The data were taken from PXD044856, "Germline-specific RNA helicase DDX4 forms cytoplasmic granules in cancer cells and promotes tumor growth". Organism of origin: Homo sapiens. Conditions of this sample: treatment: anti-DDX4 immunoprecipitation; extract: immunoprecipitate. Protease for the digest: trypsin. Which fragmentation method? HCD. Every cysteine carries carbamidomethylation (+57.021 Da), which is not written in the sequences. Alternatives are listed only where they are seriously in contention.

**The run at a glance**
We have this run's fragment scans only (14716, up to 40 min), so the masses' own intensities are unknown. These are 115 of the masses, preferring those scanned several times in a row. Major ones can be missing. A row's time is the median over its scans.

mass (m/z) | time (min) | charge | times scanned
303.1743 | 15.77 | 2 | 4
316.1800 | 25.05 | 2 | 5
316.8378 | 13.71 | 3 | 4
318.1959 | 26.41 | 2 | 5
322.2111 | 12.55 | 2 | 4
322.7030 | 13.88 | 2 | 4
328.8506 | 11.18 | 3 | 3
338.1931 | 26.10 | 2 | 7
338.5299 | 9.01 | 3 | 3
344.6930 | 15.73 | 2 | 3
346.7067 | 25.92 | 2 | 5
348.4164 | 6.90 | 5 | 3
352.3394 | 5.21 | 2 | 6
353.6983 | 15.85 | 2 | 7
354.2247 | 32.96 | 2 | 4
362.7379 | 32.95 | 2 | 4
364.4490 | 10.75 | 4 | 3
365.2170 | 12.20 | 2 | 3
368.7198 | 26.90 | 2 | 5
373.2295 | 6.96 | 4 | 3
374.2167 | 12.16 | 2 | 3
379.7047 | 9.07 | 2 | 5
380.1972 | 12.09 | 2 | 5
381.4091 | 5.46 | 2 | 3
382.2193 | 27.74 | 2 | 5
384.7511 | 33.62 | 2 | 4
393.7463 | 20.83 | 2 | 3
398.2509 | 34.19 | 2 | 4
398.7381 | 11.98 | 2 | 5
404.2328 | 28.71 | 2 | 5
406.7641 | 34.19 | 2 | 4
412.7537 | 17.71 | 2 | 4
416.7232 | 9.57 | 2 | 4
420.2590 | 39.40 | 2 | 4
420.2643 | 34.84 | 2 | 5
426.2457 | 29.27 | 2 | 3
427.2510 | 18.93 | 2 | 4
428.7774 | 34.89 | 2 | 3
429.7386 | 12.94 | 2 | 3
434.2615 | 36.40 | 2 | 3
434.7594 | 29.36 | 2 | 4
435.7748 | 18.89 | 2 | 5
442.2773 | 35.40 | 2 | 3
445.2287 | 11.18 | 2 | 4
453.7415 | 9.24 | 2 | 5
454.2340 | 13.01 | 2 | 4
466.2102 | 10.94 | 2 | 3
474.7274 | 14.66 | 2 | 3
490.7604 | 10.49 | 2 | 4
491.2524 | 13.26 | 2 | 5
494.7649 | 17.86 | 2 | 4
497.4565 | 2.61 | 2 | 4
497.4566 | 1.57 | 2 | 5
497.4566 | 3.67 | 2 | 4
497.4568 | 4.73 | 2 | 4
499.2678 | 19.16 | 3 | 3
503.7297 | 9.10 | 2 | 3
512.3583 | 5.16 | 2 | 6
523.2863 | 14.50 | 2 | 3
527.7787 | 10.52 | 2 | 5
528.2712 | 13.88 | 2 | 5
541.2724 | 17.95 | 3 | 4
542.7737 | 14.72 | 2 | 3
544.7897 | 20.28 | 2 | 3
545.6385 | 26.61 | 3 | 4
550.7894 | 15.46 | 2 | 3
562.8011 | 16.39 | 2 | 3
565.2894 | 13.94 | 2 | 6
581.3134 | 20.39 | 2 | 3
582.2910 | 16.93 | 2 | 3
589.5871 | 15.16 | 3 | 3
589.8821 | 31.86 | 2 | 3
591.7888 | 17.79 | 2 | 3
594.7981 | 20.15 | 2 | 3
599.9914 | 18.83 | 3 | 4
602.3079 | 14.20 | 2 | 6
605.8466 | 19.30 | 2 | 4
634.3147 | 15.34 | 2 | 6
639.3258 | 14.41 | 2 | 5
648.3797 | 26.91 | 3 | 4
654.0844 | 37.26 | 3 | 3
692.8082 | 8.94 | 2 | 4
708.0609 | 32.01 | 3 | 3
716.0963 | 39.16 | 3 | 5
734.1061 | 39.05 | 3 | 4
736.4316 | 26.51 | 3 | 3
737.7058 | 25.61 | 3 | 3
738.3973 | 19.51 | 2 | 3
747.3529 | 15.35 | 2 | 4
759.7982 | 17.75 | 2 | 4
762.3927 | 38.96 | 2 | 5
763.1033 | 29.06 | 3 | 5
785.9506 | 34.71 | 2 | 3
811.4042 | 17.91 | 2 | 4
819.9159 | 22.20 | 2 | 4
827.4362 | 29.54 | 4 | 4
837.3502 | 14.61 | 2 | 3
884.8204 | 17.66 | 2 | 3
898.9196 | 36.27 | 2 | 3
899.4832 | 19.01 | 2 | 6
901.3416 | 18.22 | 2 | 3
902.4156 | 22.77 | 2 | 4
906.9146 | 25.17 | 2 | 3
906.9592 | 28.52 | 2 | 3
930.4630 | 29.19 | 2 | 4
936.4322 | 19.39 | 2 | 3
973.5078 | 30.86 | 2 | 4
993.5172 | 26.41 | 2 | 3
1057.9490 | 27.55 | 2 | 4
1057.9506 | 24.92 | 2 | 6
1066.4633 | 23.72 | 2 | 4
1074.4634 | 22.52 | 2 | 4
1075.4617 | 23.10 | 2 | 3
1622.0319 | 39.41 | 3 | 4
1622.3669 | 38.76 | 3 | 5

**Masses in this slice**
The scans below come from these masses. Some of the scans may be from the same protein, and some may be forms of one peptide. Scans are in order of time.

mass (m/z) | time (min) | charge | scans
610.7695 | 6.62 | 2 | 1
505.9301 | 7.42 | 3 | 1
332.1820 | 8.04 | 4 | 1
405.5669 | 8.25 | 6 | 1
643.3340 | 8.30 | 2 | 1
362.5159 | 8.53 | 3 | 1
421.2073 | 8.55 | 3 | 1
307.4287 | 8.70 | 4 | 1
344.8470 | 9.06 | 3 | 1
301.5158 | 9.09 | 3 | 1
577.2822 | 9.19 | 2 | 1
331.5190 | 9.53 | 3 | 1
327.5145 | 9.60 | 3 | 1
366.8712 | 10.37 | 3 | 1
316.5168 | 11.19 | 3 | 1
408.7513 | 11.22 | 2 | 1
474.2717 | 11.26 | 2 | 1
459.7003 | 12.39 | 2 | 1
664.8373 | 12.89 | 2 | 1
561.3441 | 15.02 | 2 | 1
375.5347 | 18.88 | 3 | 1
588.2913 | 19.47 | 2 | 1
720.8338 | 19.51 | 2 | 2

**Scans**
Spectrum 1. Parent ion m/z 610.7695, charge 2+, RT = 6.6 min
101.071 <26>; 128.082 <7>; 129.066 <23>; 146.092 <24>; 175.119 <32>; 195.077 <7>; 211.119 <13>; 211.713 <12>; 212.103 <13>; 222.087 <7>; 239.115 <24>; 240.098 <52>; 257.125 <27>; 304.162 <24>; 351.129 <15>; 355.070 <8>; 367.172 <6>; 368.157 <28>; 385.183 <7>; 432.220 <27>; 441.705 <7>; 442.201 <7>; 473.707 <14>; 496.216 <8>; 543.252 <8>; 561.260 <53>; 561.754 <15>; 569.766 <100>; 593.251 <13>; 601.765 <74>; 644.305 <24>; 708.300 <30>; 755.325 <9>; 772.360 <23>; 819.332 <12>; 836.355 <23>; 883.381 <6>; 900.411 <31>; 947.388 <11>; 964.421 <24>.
Best match: QQQQM[Oxidation]EQER
Estimated probability: 99%
Fragment ions:
101.071 <26> "a1+"; 128.082 <7> "?"; 129.066 <23> "?"; 146.092 <24> "?"; 175.119 <32> "y1+"; 195.077 <7> "?"; 211.119 <13> "?"; 211.713 <12> "?"; 212.103 <13> "?"; 222.087 <7> "?"; 239.115 <24> "b2-H2O+"; 240.098 <52> "b2-NH3+"; 257.125 <27> "b2+"; 304.162 <24> "y2+"; 351.129 <15> "?"; 355.070 <8> "?"; 367.172 <6> "b3-H2O+"; 368.157 <28> "b3-NH3+"; 385.183 <7> "b3+"; 432.220 <27> "y3+"; 441.705 <7> "?"; 442.201 <7> "?"; 473.707 <14> "y7-H2O++"; 496.216 <8> "b4-NH3+"; 543.252 <8> "y4-H2O+"; 561.260 <53> "y4+"; 561.754 <15> "?"; 569.766 <100> "?"; 593.251 <13> "?"; 601.765 <74> "p-H2O++"; 644.305 <24> "y5-CH4SO+"; 708.300 <30> "y5+"; 755.325 <9> "?"; 772.360 <23> "y6-CH4SO+"; 819.332 <12> "y6-NH3+"; 836.355 <23> "y6+"; 883.381 <6> "?"; 900.411 <31> "?"; 947.388 <11> "y7-NH3+"; 964.421 <24> "y7+".

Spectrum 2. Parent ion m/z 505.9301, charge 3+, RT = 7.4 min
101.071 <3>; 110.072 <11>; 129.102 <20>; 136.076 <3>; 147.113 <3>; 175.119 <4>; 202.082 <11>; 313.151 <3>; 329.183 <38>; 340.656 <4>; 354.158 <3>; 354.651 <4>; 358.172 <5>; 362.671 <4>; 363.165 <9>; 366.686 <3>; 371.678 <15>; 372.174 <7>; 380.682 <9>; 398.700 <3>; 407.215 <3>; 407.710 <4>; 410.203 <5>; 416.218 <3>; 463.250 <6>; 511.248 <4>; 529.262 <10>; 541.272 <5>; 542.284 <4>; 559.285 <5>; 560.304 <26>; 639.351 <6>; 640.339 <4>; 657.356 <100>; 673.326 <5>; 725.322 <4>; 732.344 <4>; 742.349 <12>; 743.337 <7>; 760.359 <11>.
Best match: SNTKQNSVPPSQTK
Estimated probability: 99%
Fragment ions:
101.071 <3> "immonium Q"; 110.072 <11> "?"; 129.102 <20> "y1-H2O+"; 136.076 <3> "?"; 147.113 <3> "y1+"; 175.119 <4> "?"; 202.082 <11> "b2+"; 313.151 <3> "PSQ internal"; 329.183 <38> "y6++"; 340.656 <4> "?"; 354.158 <3> "?"; 354.651 <4> "?"; 358.172 <5> "?"; 362.671 <4> "?"; 363.165 <9> "?"; 366.686 <3> "?"; 371.678 <15> "b7-H2O++"; 372.174 <7> "?"; 380.682 <9> "b7++"; 398.700 <3> "?"; 407.215 <3> "?"; 407.710 <4> "?"; 410.203 <5> "PPSQ internal"; 416.218 <3> "?"; 463.250 <6> "y4+"; 511.248 <4> "PPSQT internal"; 529.262 <10> "?"; 541.272 <5> "b5-H2O+"; 542.284 <4> "?"; 559.285 <5> "b5+"; 560.304 <26> "y5+"; 639.351 <6> "y6-H2O+"; 640.339 <4> "?"; 657.356 <100> "y6+"; 673.326 <5> "b6+"; 725.322 <4> "?"; 732.344 <4> "?"; 742.349 <12> "b7-H2O+"; 743.337 <7> "b7-NH3+"; 760.359 <11> "b7+".

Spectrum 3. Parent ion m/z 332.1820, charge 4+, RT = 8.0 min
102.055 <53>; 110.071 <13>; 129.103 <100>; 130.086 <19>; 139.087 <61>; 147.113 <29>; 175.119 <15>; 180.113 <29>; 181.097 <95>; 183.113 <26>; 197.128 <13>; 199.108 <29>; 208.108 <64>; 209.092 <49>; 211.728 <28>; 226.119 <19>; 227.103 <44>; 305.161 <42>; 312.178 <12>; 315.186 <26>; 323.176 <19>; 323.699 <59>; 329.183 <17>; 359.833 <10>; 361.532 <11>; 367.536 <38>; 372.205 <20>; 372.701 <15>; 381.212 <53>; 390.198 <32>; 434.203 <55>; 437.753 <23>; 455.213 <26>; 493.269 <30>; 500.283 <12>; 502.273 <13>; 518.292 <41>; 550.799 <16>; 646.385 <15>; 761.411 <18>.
Best match: QPPEIDKKNEK
Estimated probability: 99%
Fragment ions:
102.055 <53> "immonium E"; 110.071 <13> "?"; 129.103 <100> "y1-H2O+"; 130.086 <19> "y1-NH3+"; 139.087 <61> "?"; 147.113 <29> "y1+"; 175.119 <15> "?"; 180.113 <29> "?"; 181.097 <95> "?"; 183.113 <26> "?"; 197.128 <13> "?"; 199.108 <29> "PE-CO internal"; 208.108 <64> "b2-H2O+"; 209.092 <49> "b2-NH3+"; 211.728 <28> "?"; 226.119 <19> "b2+"; 227.103 <44> "PE internal"; 305.161 <42> "b3-H2O+"; 312.178 <12> "?"; 315.186 <26> "y5-NH3++"; 323.176 <19> "b3+"; 323.699 <59> "y5++"; 329.183 <17> "?"; 359.833 <10> "?"; 361.532 <11> "?"; 367.536 <38> "y9+++"; 372.205 <20> "y6-H2O++"; 372.701 <15> "y6-NH3++"; 381.212 <53> "y6++"; 390.198 <32> "y3+"; 434.203 <55> "b4-H2O+"; 437.753 <23> "y7++"; 455.213 <26> "PEID internal"; 493.269 <30> "y8-H2O++"; 500.283 <12> "y4-H2O+"; 502.273 <13> "y8++"; 518.292 <41> "y4+"; 550.799 <16> "y9++"; 646.385 <15> "y5+"; 761.411 <18> "y6+".

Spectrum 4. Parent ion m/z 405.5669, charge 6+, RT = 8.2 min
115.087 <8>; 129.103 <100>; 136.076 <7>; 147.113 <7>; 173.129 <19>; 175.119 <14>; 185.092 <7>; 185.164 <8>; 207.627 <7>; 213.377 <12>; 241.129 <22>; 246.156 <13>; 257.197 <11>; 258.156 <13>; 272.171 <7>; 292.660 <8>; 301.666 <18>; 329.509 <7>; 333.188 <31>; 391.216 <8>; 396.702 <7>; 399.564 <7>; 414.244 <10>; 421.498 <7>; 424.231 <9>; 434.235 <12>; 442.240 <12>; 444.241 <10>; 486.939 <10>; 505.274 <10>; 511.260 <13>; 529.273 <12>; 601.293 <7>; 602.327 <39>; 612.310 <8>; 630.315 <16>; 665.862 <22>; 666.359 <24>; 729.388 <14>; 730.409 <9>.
Best match: TRPSSTVIKKPSGGSSKKPATSAR
Estimated probability: 99%
Fragment ions:
115.087 <8> "?"; 129.103 <100> "?"; 136.076 <7> "?"; 147.113 <7> "?"; 173.129 <19> "?"; 175.119 <14> "y1+"; 185.092 <7> "PS internal"; 185.164 <8> "?"; 207.627 <7> "?"; 213.377 <12> "?"; 241.129 <22> "b2-NH3+"; 246.156 <13> "y2+"; 257.197 <11> "KK internal"; 258.156 <13> "b2+"; 272.171 <7> "?"; 292.660 <8> "y6-H2O++"; 301.666 <18> "y6++"; 329.509 <7> "?"; 333.188 <31> "y3+"; 391.216 <8> "?"; 396.702 <7> "?"; 399.564 <7> "?"; 414.244 <10> "a4+"; 421.498 <7> "?"; 424.231 <9> "b4-H2O+"; 434.235 <12> "y4+"; 442.240 <12> "b4+"; 444.241 <10> "y14+++"; 486.939 <10> "y15+++"; 505.274 <10> "y5+"; 511.260 <13> "b5-H2O+"; 529.273 <12> "b5+"; 601.293 <7> "?"; 602.327 <39> "y6+"; 612.310 <8> "b6-H2O+"; 630.315 <16> "b6+"; 665.862 <22> "y14++"; 666.359 <24> "y14++ M+1"; 729.388 <14> "b7+"; 730.409 <9> "?".

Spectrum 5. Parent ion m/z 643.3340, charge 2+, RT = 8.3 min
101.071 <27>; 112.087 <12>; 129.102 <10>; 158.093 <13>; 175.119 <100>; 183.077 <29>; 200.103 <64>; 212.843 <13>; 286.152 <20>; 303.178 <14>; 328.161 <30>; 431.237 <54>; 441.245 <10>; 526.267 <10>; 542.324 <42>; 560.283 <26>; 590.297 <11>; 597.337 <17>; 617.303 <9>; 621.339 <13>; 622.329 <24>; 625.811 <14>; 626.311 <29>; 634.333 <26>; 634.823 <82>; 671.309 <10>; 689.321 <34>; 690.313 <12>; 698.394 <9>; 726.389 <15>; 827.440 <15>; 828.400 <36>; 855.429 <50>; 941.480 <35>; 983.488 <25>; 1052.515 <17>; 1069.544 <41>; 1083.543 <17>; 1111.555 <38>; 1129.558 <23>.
Best match: AQQLREEQQR
Estimated probability: 99%
Fragment ions:
101.071 <27> "immonium Q"; 112.087 <12> "immonium R-NH3"; 129.102 <10> "?"; 158.093 <13> "y1-NH3+"; 175.119 <100> "y1+"; 183.077 <29> "b2-NH3+"; 200.103 <64> "b2+"; 212.843 <13> "?"; 286.152 <20> "y2-NH3+"; 303.178 <14> "y2+"; 328.161 <30> "b3+"; 431.237 <54> "y3+"; 441.245 <10> "b4+"; 526.267 <10> "?"; 542.324 <42> "?"; 560.283 <26> "y4+"; 590.297 <11> "?"; 597.337 <17> "?"; 617.303 <9> "?"; 621.339 <13> "?"; 622.329 <24> "?"; 625.811 <14> "?"; 626.311 <29> "?"; 634.333 <26> "p-H2O++"; 634.823 <82> "p-NH3++"; 671.309 <10> "y5-H2O+"; 689.321 <34> "y5+"; 690.313 <12> "?"; 698.394 <9> "a6+"; 726.389 <15> "b6+"; 827.440 <15> "a7+"; 828.400 <36> "y6-NH3+"; 855.429 <50> "b7+"; 941.480 <35> "y7-NH3+"; 983.488 <25> "b8+"; 1052.515 <17> "?"; 1069.544 <41> "y8-NH3+"; 1083.543 <17> "?"; 1111.555 <38> "b9+"; 1129.558 <23> "?".

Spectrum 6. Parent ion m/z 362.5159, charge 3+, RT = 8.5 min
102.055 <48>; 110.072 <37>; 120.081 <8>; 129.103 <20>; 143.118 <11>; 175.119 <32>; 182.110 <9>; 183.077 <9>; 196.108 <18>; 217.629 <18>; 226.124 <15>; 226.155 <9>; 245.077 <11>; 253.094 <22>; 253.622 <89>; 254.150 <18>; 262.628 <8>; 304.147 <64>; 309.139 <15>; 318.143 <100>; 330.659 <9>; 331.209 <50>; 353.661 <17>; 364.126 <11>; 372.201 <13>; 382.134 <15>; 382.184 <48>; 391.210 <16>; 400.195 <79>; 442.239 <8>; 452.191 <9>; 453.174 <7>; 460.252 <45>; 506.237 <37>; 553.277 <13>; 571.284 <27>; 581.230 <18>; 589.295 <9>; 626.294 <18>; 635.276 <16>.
Best match: ERGGPEEGVR
Estimated probability: 99%
Fragment ions:
102.055 <48> "a1+"; 110.072 <37> "?"; 120.081 <8> "?"; 129.103 <20> "?"; 143.118 <11> "?"; 175.119 <32> "y1+"; 182.110 <9> "?"; 183.077 <9> "?"; 196.108 <18> "?"; 217.629 <18> "?"; 226.124 <15> "?"; 226.155 <9> "?"; 245.077 <11> "?"; 253.094 <22> "?"; 253.622 <89> "?"; 254.150 <18> "?"; 262.628 <8> "?"; 304.147 <64> "?"; 309.139 <15> "?"; 318.143 <100> "?"; 330.659 <9> "?"; 331.209 <50> "y3+"; 353.661 <17> "?"; 364.126 <11> "?"; 372.201 <13> "a4+"; 382.134 <15> "?"; 382.184 <48> "b4-H2O+"; 391.210 <16> "?"; 400.195 <79> "b4+"; 442.239 <8> "y4-H2O+"; 452.191 <9> "?"; 453.174 <7> "?"; 460.252 <45> "y4+"; 506.237 <37> "?"; 553.277 <13> "?"; 571.284 <27> "y5-H2O+"; 581.230 <18> "?"; 589.295 <9> "y5+"; 626.294 <18> "b6+"; 635.276 <16> "?".

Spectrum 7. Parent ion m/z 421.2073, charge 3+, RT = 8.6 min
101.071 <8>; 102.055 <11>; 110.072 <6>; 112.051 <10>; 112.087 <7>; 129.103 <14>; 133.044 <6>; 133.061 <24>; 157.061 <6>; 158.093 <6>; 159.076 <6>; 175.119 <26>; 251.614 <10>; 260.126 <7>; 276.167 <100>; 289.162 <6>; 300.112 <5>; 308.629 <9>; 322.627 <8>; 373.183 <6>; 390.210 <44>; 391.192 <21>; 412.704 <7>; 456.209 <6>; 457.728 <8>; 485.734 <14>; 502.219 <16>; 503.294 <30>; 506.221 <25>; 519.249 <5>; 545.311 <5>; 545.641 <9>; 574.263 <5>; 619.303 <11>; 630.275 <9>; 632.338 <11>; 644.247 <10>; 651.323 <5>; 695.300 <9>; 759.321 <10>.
Best match: CRGQQEITNR
Estimated probability: 99%
Fragment ions:
101.071 <8> "immonium Q"; 102.055 <11> "immonium E"; 110.072 <6> "?"; 112.051 <10> "?"; 112.087 <7> "immonium R-NH3"; 129.103 <14> "?"; 133.044 <6> "a1+"; 133.061 <24> "?"; 157.061 <6> "?"; 158.093 <6> "y1-NH3+"; 159.076 <6> "?"; 175.119 <26> "y1+"; 251.614 <10> "b4++"; 260.126 <7> "?"; 276.167 <100> "?"; 289.162 <6> "y2+"; 300.112 <5> "b2-NH3+"; 308.629 <9> "?"; 322.627 <8> "?"; 373.183 <6> "y3-NH3+"; 390.210 <44> "y3+"; 391.192 <21> "?"; 412.704 <7> "?"; 456.209 <6> "?"; 457.728 <8> "?"; 485.734 <14> "?"; 502.219 <16> "b4+"; 503.294 <30> "y4+"; 506.221 <25> "?"; 519.249 <5> "?"; 545.311 <5> "?"; 545.641 <9> "?"; 574.263 <5> "?"; 619.303 <11> "?"; 630.275 <9> "b5+"; 632.338 <11> "y5+"; 644.247 <10> "?"; 651.323 <5> "?"; 695.300 <9> "?"; 759.321 <10> "b6+".

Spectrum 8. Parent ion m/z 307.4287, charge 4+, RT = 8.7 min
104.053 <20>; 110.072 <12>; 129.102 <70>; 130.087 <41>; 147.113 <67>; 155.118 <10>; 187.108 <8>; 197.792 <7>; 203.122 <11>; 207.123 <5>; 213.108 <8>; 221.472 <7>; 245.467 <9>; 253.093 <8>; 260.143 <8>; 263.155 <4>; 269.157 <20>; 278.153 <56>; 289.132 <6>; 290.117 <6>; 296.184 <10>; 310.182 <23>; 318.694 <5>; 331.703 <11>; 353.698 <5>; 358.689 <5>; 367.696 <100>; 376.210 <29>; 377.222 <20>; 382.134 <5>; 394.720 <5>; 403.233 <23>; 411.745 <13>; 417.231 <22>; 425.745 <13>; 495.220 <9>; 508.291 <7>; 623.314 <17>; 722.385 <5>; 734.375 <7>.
Best match: KKIEHDVVMK
Estimated probability: 99%
Fragment ions:
104.053 <20> "immonium M"; 110.072 <12> "immonium H"; 129.102 <70> "b2++"; 130.087 <41> "y1-NH3+"; 147.113 <67> "y1+"; 155.118 <10> "?"; 187.108 <8> "?"; 197.792 <7> "?"; 203.122 <11> "?"; 207.123 <5> "?"; 213.108 <8> "?"; 221.472 <7> "?"; 245.467 <9> "?"; 253.093 <8> "HD internal"; 260.143 <8> "y2-H2O+"; 263.155 <4> "?"; 269.157 <20> "?"; 278.153 <56> "y2+"; 289.132 <6> "?"; 290.117 <6> "?"; 296.184 <10> "?"; 310.182 <23> "b5-NH3++"; 318.694 <5> "b5++"; 331.703 <11> "?"; 353.698 <5> "?"; 358.689 <5> "?"; 367.696 <100> "b6-NH3++"; 376.210 <29> "b6++"; 377.222 <20> "y3+"; 382.134 <5> "EHD internal"; 394.720 <5> "?"; 403.233 <23> "?"; 411.745 <13> "?"; 417.231 <22> "b7-NH3++"; 425.745 <13> "b7++"; 495.220 <9> "IEHD internal"; 508.291 <7> "KIEH internal"; 623.314 <17> "?"; 722.385 <5> "?"; 734.375 <7> "?".

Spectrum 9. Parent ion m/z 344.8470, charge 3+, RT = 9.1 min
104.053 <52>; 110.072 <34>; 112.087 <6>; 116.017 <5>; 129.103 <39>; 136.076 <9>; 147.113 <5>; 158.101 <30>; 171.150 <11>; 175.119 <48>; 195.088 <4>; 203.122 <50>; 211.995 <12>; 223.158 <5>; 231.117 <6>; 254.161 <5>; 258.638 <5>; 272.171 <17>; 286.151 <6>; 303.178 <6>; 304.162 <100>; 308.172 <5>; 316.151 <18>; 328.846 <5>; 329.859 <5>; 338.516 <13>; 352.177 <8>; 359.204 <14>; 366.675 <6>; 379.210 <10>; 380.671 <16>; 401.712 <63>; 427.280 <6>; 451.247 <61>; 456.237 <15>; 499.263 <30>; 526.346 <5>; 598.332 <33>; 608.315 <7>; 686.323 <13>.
Best match: MVVQRDER
Estimated probability: 99%
Fragment ions:
104.053 <52> "immonium M"; 110.072 <34> "?"; 112.087 <6> "immonium R-NH3"; 116.017 <5> "?"; 129.103 <39> "?"; 136.076 <9> "?"; 147.113 <5> "?"; 158.101 <30> "?"; 171.150 <11> "?"; 175.119 <48> "y1+"; 195.088 <4> "?"; 203.122 <50> "a2+"; 211.995 <12> "?"; 223.158 <5> "?"; 231.117 <6> "b2+"; 254.161 <5> "?"; 258.638 <5> "?"; 272.171 <17> "?"; 286.151 <6> "y2-H2O+"; 303.178 <6> "?"; 304.162 <100> "y2+"; 308.172 <5> "?"; 316.151 <18> "?"; 328.846 <5> "?"; 329.859 <5> "?"; 338.516 <13> "?"; 352.177 <8> "y5++"; 359.204 <14> "?"; 366.675 <6> "?"; 379.210 <10> "?"; 380.671 <16> "?"; 401.712 <63> "y6++"; 427.280 <6> "?"; 451.247 <61> "y7++"; 456.237 <15> "?"; 499.263 <30> "VQRD internal"; 526.346 <5> "?"; 598.332 <33> "?"; 608.315 <7> "?"; 686.323 <13> "y5-NH3+".

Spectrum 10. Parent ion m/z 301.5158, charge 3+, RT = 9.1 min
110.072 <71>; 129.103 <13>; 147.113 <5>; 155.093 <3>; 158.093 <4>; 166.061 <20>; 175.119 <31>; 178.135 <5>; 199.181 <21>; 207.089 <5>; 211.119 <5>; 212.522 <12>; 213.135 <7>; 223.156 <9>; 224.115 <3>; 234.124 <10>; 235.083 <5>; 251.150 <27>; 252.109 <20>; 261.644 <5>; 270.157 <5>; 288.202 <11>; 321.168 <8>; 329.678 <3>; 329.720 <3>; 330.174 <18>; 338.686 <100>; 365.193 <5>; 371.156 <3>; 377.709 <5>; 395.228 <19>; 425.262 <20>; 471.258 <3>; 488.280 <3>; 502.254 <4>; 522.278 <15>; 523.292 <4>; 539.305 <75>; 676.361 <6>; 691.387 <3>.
Best match: LLHNHLR
Estimated probability: 99%
Fragment ions:
110.072 <71> "immonium H"; 129.103 <13> "?"; 147.113 <5> "?"; 155.093 <3> "?"; 158.093 <4> "y1-NH3+"; 166.061 <20> "?"; 175.119 <31> "y1+"; 178.135 <5> "?"; 199.181 <21> "a2+"; 207.089 <5> "?"; 211.119 <5> "?"; 212.522 <12> "?"; 213.135 <7> "y3++"; 223.156 <9> "LH-CO internal"; 224.115 <3> "HN-CO internal"; 234.124 <10> "?"; 235.083 <5> "?"; 251.150 <27> "LH internal"; 252.109 <20> "HN internal"; 261.644 <5> "y4-NH3++"; 270.157 <5> "y4++"; 288.202 <11> "y2+"; 321.168 <8> "?"; 329.678 <3> "?"; 329.720 <3> "?"; 330.174 <18> "y5-NH3++"; 338.686 <100> "y5++"; 365.193 <5> "LHN internal"; 371.156 <3> "?"; 377.709 <5> "?"; 395.228 <19> "y6++"; 425.262 <20> "y3+"; 471.258 <3> "?"; 488.280 <3> "?"; 502.254 <4> "LHNH internal"; 522.278 <15> "y4-NH3+"; 523.292 <4> "?"; 539.305 <75> "y4+"; 676.361 <6> "y5+"; 691.387 <3> "?".

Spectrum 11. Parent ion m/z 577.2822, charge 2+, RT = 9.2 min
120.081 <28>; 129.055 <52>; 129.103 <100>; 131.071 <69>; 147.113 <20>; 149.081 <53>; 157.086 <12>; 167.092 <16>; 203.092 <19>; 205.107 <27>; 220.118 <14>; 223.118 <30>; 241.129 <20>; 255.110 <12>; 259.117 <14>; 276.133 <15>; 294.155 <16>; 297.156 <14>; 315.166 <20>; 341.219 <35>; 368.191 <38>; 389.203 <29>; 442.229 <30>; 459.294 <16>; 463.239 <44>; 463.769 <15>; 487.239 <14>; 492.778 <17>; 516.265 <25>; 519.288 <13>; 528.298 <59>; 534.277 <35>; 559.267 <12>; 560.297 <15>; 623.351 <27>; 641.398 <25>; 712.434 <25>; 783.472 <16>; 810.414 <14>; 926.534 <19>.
Best match: no reliable match

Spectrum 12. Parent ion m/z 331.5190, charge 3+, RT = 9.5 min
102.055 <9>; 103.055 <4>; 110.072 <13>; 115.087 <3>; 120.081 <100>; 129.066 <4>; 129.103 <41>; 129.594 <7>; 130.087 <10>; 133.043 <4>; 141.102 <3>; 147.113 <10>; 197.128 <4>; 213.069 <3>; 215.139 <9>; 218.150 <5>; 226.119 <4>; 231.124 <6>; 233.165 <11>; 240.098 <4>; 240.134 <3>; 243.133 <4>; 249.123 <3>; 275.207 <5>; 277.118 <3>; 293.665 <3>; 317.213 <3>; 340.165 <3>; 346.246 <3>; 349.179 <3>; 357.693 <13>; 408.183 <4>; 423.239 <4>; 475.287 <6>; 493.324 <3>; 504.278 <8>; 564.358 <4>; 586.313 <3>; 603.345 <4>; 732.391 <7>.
Best match: FIEQEKAK
Estimated probability: 99%
Fragment ions:
102.055 <9> "immonium E"; 103.055 <4> "?"; 110.072 <13> "?"; 115.087 <3> "?"; 120.081 <100> "immonium F"; 129.066 <4> "?"; 129.103 <41> "y1-H2O+"; 129.594 <7> "?"; 130.087 <10> "y1-NH3+"; 133.043 <4> "?"; 141.102 <3> "?"; 147.113 <10> "y1+"; 197.128 <4> "?"; 213.069 <3> "?"; 215.139 <9> "IE-CO internal"; 218.150 <5> "y2+"; 226.119 <4> "?"; 231.124 <6> "?"; 233.165 <11> "a2+"; 240.098 <4> "?"; 240.134 <3> "?"; 243.133 <4> "IE internal"; 249.123 <3> "?"; 275.207 <5> "?"; 277.118 <3> "?"; 293.665 <3> "y5-NH3++"; 317.213 <3> "?"; 340.165 <3> "?"; 346.246 <3> "y3+"; 349.179 <3> "?"; 357.693 <13> "y6-H2O++"; 408.183 <4> "?"; 423.239 <4> "y7++"; 475.287 <6> "y4+"; 493.324 <3> "?"; 504.278 <8> "?"; 564.358 <4> "?"; 586.313 <3> "y5-NH3+"; 603.345 <4> "y5+"; 732.391 <7> "y6+".

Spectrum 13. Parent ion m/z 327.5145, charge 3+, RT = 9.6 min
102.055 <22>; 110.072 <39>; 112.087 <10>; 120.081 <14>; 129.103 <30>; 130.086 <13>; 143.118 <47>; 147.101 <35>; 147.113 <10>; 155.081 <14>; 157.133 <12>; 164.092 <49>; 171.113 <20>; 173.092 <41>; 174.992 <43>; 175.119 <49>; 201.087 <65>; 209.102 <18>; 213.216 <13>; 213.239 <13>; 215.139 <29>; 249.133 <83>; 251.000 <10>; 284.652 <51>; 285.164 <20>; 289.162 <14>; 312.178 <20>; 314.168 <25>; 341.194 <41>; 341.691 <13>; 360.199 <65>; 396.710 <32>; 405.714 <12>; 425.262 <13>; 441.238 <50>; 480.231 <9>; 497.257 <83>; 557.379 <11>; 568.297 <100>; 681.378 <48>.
Best match: VAELAHANR
Estimated probability: 99%
Fragment ions:
102.055 <22> "immonium E"; 110.072 <39> "immonium H"; 112.087 <10> "immonium R-NH3"; 120.081 <14> "?"; 129.103 <30> "?"; 130.086 <13> "?"; 143.118 <47> "a2+"; 147.101 <35> "?"; 147.113 <10> "?"; 155.081 <14> "?"; 157.133 <12> "?"; 164.092 <49> "?"; 171.113 <20> "b2+"; 173.092 <41> "AE-CO internal"; 174.992 <43> "?"; 175.119 <49> "y1+"; 201.087 <65> "AE internal"; 209.102 <18> "AH internal"; 213.216 <13> "?"; 213.239 <13> "?"; 215.139 <29> "?"; 249.133 <83> "y4++"; 251.000 <10> "?"; 284.652 <51> "y5++"; 285.164 <20> "?"; 289.162 <14> "y2+"; 312.178 <20> "?"; 314.168 <25> "?"; 341.194 <41> "y6++"; 341.691 <13> "?"; 360.199 <65> "y3+"; 396.710 <32> "y7-H2O++"; 405.714 <12> "y7++"; 425.262 <13> "?"; 441.238 <50> "y8++"; 480.231 <9> "y4-NH3+"; 497.257 <83> "y4+"; 557.379 <11> "?"; 568.297 <100> "y5+"; 681.378 <48> "y6+".

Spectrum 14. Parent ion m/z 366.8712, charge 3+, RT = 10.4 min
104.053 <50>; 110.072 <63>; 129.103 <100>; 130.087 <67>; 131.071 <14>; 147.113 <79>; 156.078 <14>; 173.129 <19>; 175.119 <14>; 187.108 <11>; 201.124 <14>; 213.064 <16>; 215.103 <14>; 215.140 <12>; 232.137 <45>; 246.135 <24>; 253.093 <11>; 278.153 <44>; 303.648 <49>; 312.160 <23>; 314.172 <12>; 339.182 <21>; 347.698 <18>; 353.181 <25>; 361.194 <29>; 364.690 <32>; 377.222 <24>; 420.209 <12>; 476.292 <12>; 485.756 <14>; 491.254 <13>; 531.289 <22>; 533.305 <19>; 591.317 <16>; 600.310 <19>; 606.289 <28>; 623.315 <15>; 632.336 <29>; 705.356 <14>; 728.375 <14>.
Compared with scan 8, the neutral mass is about 128.09 Da lighter. Recurring here: that scan's y1+, y2+ and y3+. Moved by the same mass, divided by the ion's charge: that scan's b6++ to 312.160 (b5++ here).
Best match: KIEHDVVMK
Estimated probability: 99%
Fragment ions:
104.053 <50> "immonium M"; 110.072 <63> "immonium H"; 129.103 <100> "y1-H2O+"; 130.087 <67> "y1-NH3+"; 131.071 <14> "?"; 147.113 <79> "y1+"; 156.078 <14> "?"; 173.129 <19> "?"; 175.119 <14> "?"; 187.108 <11> "DV-CO internal"; 201.124 <14> "?"; 213.064 <16> "?"; 215.103 <14> "DV internal"; 215.140 <12> "?"; 232.137 <45> "?"; 246.135 <24> "b4-NH3++"; 253.093 <11> "HD internal"; 278.153 <44> "y2+"; 303.648 <49> "b5-NH3++"; 312.160 <23> "b5++"; 314.172 <12> "DVV internal"; 339.182 <21> "?"; 347.698 <18> "?"; 353.181 <25> "b6-NH3++"; 361.194 <29> "p-NH3+++"; 364.690 <32> "y6++"; 377.222 <24> "y3+"; 420.209 <12> "y7-H2O++"; 476.292 <12> "y4+"; 485.756 <14> "y8++"; 491.254 <13> "?"; 531.289 <22> "?"; 533.305 <19> "?"; 591.317 <16> "y5+"; 600.310 <19> "?"; 606.289 <28> "b5-NH3+"; 623.315 <15> "b5+"; 632.336 <29> "?"; 705.356 <14> "b6-NH3+"; 728.375 <14> "y6+".

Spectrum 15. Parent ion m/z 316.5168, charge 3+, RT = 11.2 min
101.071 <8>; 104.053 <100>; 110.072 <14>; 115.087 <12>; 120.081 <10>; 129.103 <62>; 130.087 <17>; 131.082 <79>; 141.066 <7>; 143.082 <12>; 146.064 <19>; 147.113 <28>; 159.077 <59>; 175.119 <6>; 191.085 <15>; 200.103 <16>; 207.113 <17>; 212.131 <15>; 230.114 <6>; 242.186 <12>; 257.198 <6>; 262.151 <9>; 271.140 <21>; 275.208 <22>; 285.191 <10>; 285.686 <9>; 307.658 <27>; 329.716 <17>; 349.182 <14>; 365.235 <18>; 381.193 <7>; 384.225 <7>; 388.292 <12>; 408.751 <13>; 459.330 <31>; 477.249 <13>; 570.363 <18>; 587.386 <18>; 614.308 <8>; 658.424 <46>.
Best match: MSAAQALKK
Estimated probability: 99%
Fragment ions:
101.071 <8> "immonium Q"; 104.053 <100> "immonium M"; 110.072 <14> "?"; 115.087 <12> "AA-CO internal"; 120.081 <10> "?"; 129.103 <62> "y1-H2O+"; 130.087 <17> "y1-NH3+"; 131.082 <79> "SA-CO internal"; 141.066 <7> "SA-H2O internal"; 143.082 <12> "AA internal"; 146.064 <19> "?"; 147.113 <28> "y1+"; 159.077 <59> "SA internal"; 175.119 <6> "?"; 191.085 <15> "a2+"; 200.103 <16> "AQ internal"; 207.113 <17> "?"; 212.131 <15> "?"; 230.114 <6> "SAA internal"; 242.186 <12> "LK internal"; 257.198 <6> "y2-H2O+"; 262.151 <9> "?"; 271.140 <21> "AAQ internal"; 275.208 <22> "y2+"; 285.191 <10> "?"; 285.686 <9> "y5-NH3++"; 307.658 <27> "?"; 329.716 <17> "y6++"; 349.182 <14> "?"; 365.235 <18> "y7++"; 381.193 <7> "?"; 384.225 <7> "AQAL internal"; 388.292 <12> "y3+"; 408.751 <13> "y8++"; 459.330 <31> "y4+"; 477.249 <13> "?"; 570.363 <18> "y5-NH3+"; 587.386 <18> "y5+"; 614.308 <8> "?"; 658.424 <46> "y6+".

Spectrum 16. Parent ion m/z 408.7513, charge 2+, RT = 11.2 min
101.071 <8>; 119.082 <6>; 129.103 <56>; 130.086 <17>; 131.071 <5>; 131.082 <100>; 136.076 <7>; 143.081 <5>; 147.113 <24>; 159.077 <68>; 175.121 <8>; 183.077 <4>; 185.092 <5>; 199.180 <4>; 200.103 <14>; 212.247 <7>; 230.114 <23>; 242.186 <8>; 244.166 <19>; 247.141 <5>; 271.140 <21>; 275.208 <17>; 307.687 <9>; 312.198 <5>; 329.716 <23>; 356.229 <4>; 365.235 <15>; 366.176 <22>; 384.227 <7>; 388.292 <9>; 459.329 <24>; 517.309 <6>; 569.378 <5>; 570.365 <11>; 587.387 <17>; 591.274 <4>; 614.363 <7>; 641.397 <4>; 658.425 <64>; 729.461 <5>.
Against scan 15, the neutral mass is about 131.04 Da lighter. Shared peaks include that scan's y1+, y2+, y3+, y4+, y5+, y6+, y6++ and y7++.
Best match: SAAQALKK
Estimated probability: 99%
Fragment ions:
101.071 <8> "immonium Q"; 119.082 <6> "?"; 129.103 <56> "y1-H2O+"; 130.086 <17> "y1-NH3+"; 131.071 <5> "?"; 131.082 <100> "a2+"; 136.076 <7> "?"; 143.081 <5> "AA internal"; 147.113 <24> "y1+"; 159.077 <68> "b2+"; 175.121 <8> "?"; 183.077 <4> "?"; 185.092 <5> "?"; 199.180 <4> "?"; 200.103 <14> "AQ internal"; 212.247 <7> "?"; 230.114 <23> "b3+"; 242.186 <8> "LK internal"; 244.166 <19> "?"; 247.141 <5> "?"; 271.140 <21> "AAQ internal"; 275.208 <17> "y2+"; 307.687 <9> "?"; 312.198 <5> "?"; 329.716 <23> "y6++"; 356.229 <4> "?"; 365.235 <15> "y7++"; 366.176 <22> "?"; 384.227 <7> "AQAL internal"; 388.292 <9> "y3+"; 459.329 <24> "y4+"; 517.309 <6> "?"; 569.378 <5> "?"; 570.365 <11> "y5-NH3+"; 587.387 <17> "y5+"; 591.274 <4> "?"; 614.363 <7> "?"; 641.397 <4> "y6-NH3+"; 658.425 <64> "y6+"; 729.461 <5> "y7+".

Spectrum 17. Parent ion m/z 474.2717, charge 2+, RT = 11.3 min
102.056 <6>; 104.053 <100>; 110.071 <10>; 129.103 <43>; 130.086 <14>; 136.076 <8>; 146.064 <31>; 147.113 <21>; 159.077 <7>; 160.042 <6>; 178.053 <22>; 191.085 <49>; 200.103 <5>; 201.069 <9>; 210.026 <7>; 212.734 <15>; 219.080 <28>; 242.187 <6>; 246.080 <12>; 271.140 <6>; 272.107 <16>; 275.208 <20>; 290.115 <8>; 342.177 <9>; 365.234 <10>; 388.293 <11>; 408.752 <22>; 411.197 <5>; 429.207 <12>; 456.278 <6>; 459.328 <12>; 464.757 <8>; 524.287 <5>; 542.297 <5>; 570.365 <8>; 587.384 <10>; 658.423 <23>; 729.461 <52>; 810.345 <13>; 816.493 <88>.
The same neutral mass as scan 15, in a different charge state and at about the same time. The peaks in common include scan 15's y1+, y2+, y3+, y4+, y5+, y6+, y7++ and y8++.
Best match: MSAAQALKK
Estimated probability: 99%
Fragment ions:
102.056 <6> "?"; 104.053 <100> "immonium M"; 110.071 <10> "?"; 129.103 <43> "y1-H2O+"; 130.086 <14> "y1-NH3+"; 136.076 <8> "?"; 146.064 <31> "?"; 147.113 <21> "y1+"; 159.077 <7> "SA internal"; 160.042 <6> "?"; 178.053 <22> "?"; 191.085 <49> "a2+"; 200.103 <5> "AQ internal"; 201.069 <9> "b2-H2O+"; 210.026 <7> "?"; 212.734 <15> "?"; 219.080 <28> "b2+"; 242.187 <6> "LK internal"; 246.080 <12> "?"; 271.140 <6> "AAQ internal"; 272.107 <16> "b3-H2O+"; 275.208 <20> "y2+"; 290.115 <8> "b3+"; 342.177 <9> "AAQA internal"; 365.234 <10> "y7++"; 388.293 <11> "y3+"; 408.752 <22> "y8++"; 411.197 <5> "?"; 429.207 <12> "?"; 456.278 <6> "?"; 459.328 <12> "y4+"; 464.757 <8> "?"; 524.287 <5> "?"; 542.297 <5> "?"; 570.365 <8> "y5-NH3+"; 587.384 <10> "y5+"; 658.423 <23> "y6+"; 729.461 <52> "y7+"; 810.345 <13> "?"; 816.493 <88> "y8+".

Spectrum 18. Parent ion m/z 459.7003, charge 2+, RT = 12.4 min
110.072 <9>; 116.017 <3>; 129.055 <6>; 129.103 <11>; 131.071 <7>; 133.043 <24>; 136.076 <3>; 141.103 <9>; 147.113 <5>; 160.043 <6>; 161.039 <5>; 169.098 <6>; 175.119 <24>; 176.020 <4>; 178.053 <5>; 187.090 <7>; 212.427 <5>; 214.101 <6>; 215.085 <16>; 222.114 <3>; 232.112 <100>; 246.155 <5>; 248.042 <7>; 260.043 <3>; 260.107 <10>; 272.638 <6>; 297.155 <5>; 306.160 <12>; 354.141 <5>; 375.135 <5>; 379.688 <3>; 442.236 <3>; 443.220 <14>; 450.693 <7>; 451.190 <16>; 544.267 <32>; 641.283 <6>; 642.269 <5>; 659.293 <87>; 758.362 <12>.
Best match: CVHSQCK
Estimated probability: 60%
Fragment ions:
110.072 <9> "immonium H"; 116.017 <3> "?"; 129.055 <6> "?"; 129.103 <11> "y1-H2O+"; 131.071 <7> "?"; 133.043 <24> "a1+"; 136.076 <3> "?"; 141.103 <9> "?"; 147.113 <5> "y1+"; 160.043 <6> "?"; 161.039 <5> "?"; 169.098 <6> "?"; 175.119 <24> "?"; 176.020 <4> "?"; 178.053 <5> "?"; 187.090 <7> "?"; 212.427 <5> "?"; 214.101 <6> "?"; 215.085 <16> "?"; 222.114 <3> "?"; 232.112 <100> "a2+"; 246.155 <5> "?"; 248.042 <7> "?"; 260.043 <3> "?"; 260.107 <10> "b2+"; 272.638 <6> "?"; 297.155 <5> "?"; 306.160 <12> "?"; 354.141 <5> "?"; 375.135 <5> "?"; 379.688 <3> "y6++"; 442.236 <3> "?"; 443.220 <14> "?"; 450.693 <7> "p-H2O++"; 451.190 <16> "p-NH3++"; 544.267 <32> "?"; 641.283 <6> "y5-H2O+"; 642.269 <5> "y5-NH3+"; 659.293 <87> "y5+"; 758.362 <12> "y6+".

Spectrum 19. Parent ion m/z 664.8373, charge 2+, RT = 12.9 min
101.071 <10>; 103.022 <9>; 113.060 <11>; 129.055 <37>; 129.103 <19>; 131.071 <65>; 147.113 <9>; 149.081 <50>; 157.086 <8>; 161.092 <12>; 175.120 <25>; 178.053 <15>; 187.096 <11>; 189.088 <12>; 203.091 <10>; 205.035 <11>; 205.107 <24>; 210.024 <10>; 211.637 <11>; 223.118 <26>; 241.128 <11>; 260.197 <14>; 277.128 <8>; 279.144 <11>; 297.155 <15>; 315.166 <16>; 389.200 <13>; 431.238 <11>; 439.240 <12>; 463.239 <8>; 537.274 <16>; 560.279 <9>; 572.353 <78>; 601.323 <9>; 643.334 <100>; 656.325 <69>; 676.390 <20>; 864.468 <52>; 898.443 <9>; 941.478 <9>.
Best match: [Carbamyl]-AQQLREEQQR
Estimated probability: 30%
Fragment ions:
101.071 <10> "immonium Q"; 103.022 <9> "?"; 113.060 <11> "?"; 129.055 <37> "?"; 129.103 <19> "?"; 131.071 <65> "?"; 147.113 <9> "?"; 149.081 <50> "?"; 157.086 <8> "?"; 161.092 <12> "?"; 175.120 <25> "y1+"; 178.053 <15> "?"; 187.096 <11> "?"; 189.088 <12> "?"; 203.091 <10> "?"; 205.035 <11> "?"; 205.107 <24> "?"; 210.024 <10> "?"; 211.637 <11> "?"; 223.118 <26> "?"; 241.128 <11> "?"; 260.197 <14> "?"; 277.128 <8> "?"; 279.144 <11> "?"; 297.155 <15> "?"; 315.166 <16> "?"; 389.200 <13> "?"; 431.238 <11> "y3+"; 439.240 <12> "?"; 463.239 <8> "?"; 537.274 <16> "?"; 560.279 <9> "y4+"; 572.353 <78> "?"; 601.323 <9> "?"; 643.334 <100> "?"; 656.325 <69> "p-NH3++"; 676.390 <20> "?"; 864.468 <52> "?"; 898.443 <9> "b7+"; 941.478 <9> "y7-NH3+".

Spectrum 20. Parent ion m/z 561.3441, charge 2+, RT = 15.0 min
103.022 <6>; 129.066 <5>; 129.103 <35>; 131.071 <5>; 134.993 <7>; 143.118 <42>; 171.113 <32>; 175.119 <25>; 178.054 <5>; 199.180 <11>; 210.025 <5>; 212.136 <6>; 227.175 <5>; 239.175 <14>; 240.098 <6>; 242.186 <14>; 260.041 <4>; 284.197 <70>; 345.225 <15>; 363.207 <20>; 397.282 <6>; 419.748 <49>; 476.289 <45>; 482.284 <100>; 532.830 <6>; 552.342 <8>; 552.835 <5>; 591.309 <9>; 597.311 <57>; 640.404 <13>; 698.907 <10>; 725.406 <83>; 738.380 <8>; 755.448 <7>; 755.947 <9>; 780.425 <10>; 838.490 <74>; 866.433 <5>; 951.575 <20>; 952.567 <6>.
Best match: GLILKDHGIR
Estimated probability: 99%
Fragment ions:
103.022 <6> "?"; 129.066 <5> "?"; 129.103 <35> "?"; 131.071 <5> "?"; 134.993 <7> "?"; 143.118 <42> "a2+"; 171.113 <32> "b2+"; 175.119 <25> "y1+"; 178.054 <5> "?"; 199.180 <11> "LI-CO internal"; 210.025 <5> "?"; 212.136 <6> "?"; 227.175 <5> "LI internal"; 239.175 <14> "?"; 240.098 <6> "?"; 242.186 <14> "LK internal"; 260.041 <4> "?"; 284.197 <70> "b3+"; 345.225 <15> "y3+"; 363.207 <20> "y6++"; 397.282 <6> "b4+"; 419.748 <49> "y7++"; 476.289 <45> "y8++"; 482.284 <100> "y4+"; 532.830 <6> "y9++"; 552.342 <8> "p-H2O++"; 552.835 <5> "p-NH3++"; 591.309 <9> "?"; 597.311 <57> "y5+"; 640.404 <13> "b6+"; 698.907 <10> "?"; 725.406 <83> "y6+"; 738.380 <8> "?"; 755.448 <7> "?"; 755.947 <9> "?"; 780.425 <10> "?"; 838.490 <74> "y7+"; 866.433 <5> "?"; 951.575 <20> "y8+"; 952.567 <6> "?".

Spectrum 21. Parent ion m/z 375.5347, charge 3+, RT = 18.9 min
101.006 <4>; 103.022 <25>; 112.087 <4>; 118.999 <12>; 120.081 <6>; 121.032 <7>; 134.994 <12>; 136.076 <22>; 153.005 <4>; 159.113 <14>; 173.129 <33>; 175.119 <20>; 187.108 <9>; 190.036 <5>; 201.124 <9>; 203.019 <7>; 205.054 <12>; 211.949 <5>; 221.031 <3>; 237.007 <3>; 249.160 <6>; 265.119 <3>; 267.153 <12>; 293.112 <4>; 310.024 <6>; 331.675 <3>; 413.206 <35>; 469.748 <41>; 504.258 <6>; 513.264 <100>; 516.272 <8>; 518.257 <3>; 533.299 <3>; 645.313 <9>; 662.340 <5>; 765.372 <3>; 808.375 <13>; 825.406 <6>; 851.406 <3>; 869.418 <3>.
Best match: VSIYEAMRR
Estimated probability: 99%
Fragment ions:
101.006 <4> "?"; 103.022 <25> "?"; 112.087 <4> "immonium R-NH3"; 118.999 <12> "?"; 120.081 <6> "?"; 121.032 <7> "?"; 134.994 <12> "?"; 136.076 <22> "immonium Y"; 153.005 <4> "?"; 159.113 <14> "a2+"; 173.129 <33> "SI-CO internal"; 175.119 <20> "y1+"; 187.108 <9> "b2+"; 190.036 <5> "?"; 201.124 <9> "SI internal"; 203.019 <7> "?"; 205.054 <12> "?"; 211.949 <5> "?"; 221.031 <3> "?"; 237.007 <3> "?"; 249.160 <6> "?"; 265.119 <3> "YE-CO internal"; 267.153 <12> "y4++"; 293.112 <4> "YE internal"; 310.024 <6> "?"; 331.675 <3> "y5++"; 413.206 <35> "y6++"; 469.748 <41> "y7++"; 504.258 <6> "y8-H2O++"; 513.264 <100> "y8++"; 516.272 <8> "y4-NH3+"; 518.257 <3> "?"; 533.299 <3> "y4+"; 645.313 <9> "?"; 662.340 <5> "y5+"; 765.372 <3> "?"; 808.375 <13> "y6-NH3+"; 825.406 <6> "y6+"; 851.406 <3> "?"; 869.418 <3> "?".

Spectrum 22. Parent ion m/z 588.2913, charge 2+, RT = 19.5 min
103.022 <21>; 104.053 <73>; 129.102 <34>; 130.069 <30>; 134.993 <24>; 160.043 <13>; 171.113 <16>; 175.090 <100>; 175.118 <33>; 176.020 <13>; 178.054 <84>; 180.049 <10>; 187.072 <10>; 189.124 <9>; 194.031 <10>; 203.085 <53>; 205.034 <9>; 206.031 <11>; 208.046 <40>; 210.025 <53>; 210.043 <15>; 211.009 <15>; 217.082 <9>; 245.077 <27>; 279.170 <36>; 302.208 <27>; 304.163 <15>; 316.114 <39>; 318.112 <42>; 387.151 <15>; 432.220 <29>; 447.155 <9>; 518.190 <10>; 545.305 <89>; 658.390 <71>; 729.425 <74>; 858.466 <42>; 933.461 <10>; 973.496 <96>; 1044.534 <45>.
Best match: MADEAILQER
Estimated probability: 99%
Fragment ions:
103.022 <21> "?"; 104.053 <73> "immonium M"; 129.102 <34> "?"; 130.069 <30> "?"; 134.993 <24> "?"; 160.043 <13> "?"; 171.113 <16> "?"; 175.090 <100> "a2+"; 175.118 <33> "y1+"; 176.020 <13> "?"; 178.054 <84> "?"; 180.049 <10> "?"; 187.072 <10> "AD internal"; 189.124 <9> "?"; 194.031 <10> "?"; 203.085 <53> "b2+"; 205.034 <9> "?"; 206.031 <11> "?"; 208.046 <40> "?"; 210.025 <53> "?"; 210.043 <15> "?"; 211.009 <15> "?"; 217.082 <9> "DE-CO internal"; 245.077 <27> "DE internal"; 279.170 <36> "?"; 302.208 <27> "?"; 304.163 <15> "y2+"; 316.114 <39> "ADE internal"; 318.112 <42> "b3+"; 387.151 <15> "ADEA internal"; 432.220 <29> "y3+"; 447.155 <9> "b4+"; 518.190 <10> "b5+"; 545.305 <89> "y4+"; 658.390 <71> "y5+"; 729.425 <74> "y6+"; 858.466 <42> "y7+"; 933.461 <10> "?"; 973.496 <96> "y8+"; 1044.534 <45> "y9+".

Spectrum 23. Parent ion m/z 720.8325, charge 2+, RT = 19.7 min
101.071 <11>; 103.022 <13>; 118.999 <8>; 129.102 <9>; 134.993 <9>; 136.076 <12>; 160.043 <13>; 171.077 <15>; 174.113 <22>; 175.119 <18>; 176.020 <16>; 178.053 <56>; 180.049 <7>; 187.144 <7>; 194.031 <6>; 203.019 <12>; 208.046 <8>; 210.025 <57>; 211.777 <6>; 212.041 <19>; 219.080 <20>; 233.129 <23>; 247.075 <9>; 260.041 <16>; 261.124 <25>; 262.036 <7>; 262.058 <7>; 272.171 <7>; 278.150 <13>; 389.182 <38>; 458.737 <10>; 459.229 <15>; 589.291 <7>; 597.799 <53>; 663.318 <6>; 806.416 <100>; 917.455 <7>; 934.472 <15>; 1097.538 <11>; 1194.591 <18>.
Best match: DMPYQPFSKGDR
Estimated probability: 99%
Fragment ions:
101.071 <11> "immonium Q"; 103.022 <13> "?"; 118.999 <8> "?"; 129.102 <9> "?"; 134.993 <9> "?"; 136.076 <12> "immonium Y"; 160.043 <13> "?"; 171.077 <15> "?"; 174.113 <22> "?"; 175.119 <18> "y1+"; 176.020 <16> "?"; 178.053 <56> "?"; 180.049 <7> "?"; 187.144 <7> "?"; 194.031 <6> "?"; 203.019 <12> "?"; 208.046 <8> "?"; 210.025 <57> "?"; 211.777 <6> "?"; 212.041 <19> "?"; 219.080 <20> "a2+"; 233.129 <23> "PY-CO internal"; 247.075 <9> "b2+"; 260.041 <16> "?"; 261.124 <25> "PY internal"; 262.036 <7> "?"; 262.058 <7> "?"; 272.171 <7> "?"; 278.150 <13> "?"; 389.182 <38> "PYQ internal"; 458.737 <10> "y8-H2O++"; 459.229 <15> "y8-NH3++"; 589.291 <7> "y10-NH3++"; 597.799 <53> "y10++"; 663.318 <6> "y11++"; 806.416 <100> "y7+"; 917.455 <7> "y8-NH3+"; 934.472 <15> "y8+"; 1097.538 <11> "y9+"; 1194.591 <18> "y10+".

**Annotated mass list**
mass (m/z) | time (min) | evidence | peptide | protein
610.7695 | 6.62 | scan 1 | QQQQM[Oxidation]EQER | PLEC
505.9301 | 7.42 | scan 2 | SNTKQNSVPPSQTK | MTDH
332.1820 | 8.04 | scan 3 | QPPEIDKKNEK | MTDH
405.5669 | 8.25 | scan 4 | TRPSSTVIKKPSGGSSKKPATSAR | HP1BP3
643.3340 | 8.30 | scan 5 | AQQLREEQQR | PLEC
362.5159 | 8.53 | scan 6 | ERGGPEEGVR | NCOA5
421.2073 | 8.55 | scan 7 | CRGQQEITNR | MX2
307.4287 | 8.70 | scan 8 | KKIEHDVVMK | C19orf53
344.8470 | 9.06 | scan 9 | MVVQRDER | TJP1
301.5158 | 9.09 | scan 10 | LLHNHLR | CLASP2
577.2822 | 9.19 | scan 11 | unlabelled | -
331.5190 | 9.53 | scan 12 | FIEQEKAK | PLEC
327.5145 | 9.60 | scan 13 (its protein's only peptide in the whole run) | VAELAHANR | CCDC102A (rests on one peptide)
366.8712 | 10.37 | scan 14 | KIEHDVVMK | C19orf53
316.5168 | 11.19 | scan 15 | MSAAQALKK | PLEC
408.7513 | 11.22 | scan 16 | SAAQALKK | PLEC
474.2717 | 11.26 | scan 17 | MSAAQALKK | PLEC
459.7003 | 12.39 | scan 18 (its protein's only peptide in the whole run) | CVHSQCK (uncertain) | ZNFX1, if the peptide is right (rests on one peptide)
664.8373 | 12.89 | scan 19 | [Carbamyl]-AQQLREEQQR (only a guess) | PLEC, if the peptide is right
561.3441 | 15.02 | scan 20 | GLILKDHGIR | PLEC
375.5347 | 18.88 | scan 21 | VSIYEAMRR | PLEC
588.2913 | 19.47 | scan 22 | MADEAILQER | NCOA5
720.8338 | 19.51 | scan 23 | DMPYQPFSKGDR | EIF3D

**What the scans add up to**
- Scans 1, 5, 12, 15, 16, 17, 20 and 21: 7 peptides of Plectin (PLEC, Q15149). These scans cover residues 2645-2652, 2664-2682, 3506-3514, 4169-4178 and 4505-4513 of its 4684 residues. Scan 19 may belong here too.
- Scans 2 and 3: 2 peptides of Protein LYRIC (MTDH, Q86UE4). These scans cover residues 151-161 and 548-561 of its 582 residues.
- Scans 6 and 22: 2 peptides of Nuclear receptor coactivator 5 (NCOA5, Q9HCD5). These scans cover residues 316-335 of its 579 residues.
- Scans 8 and 14: 2 peptides of Leydig cell tumor 10 kDa protein homolog (C19orf53, Q9UNZ5). These scans cover residues 59-68 of its 99 residues.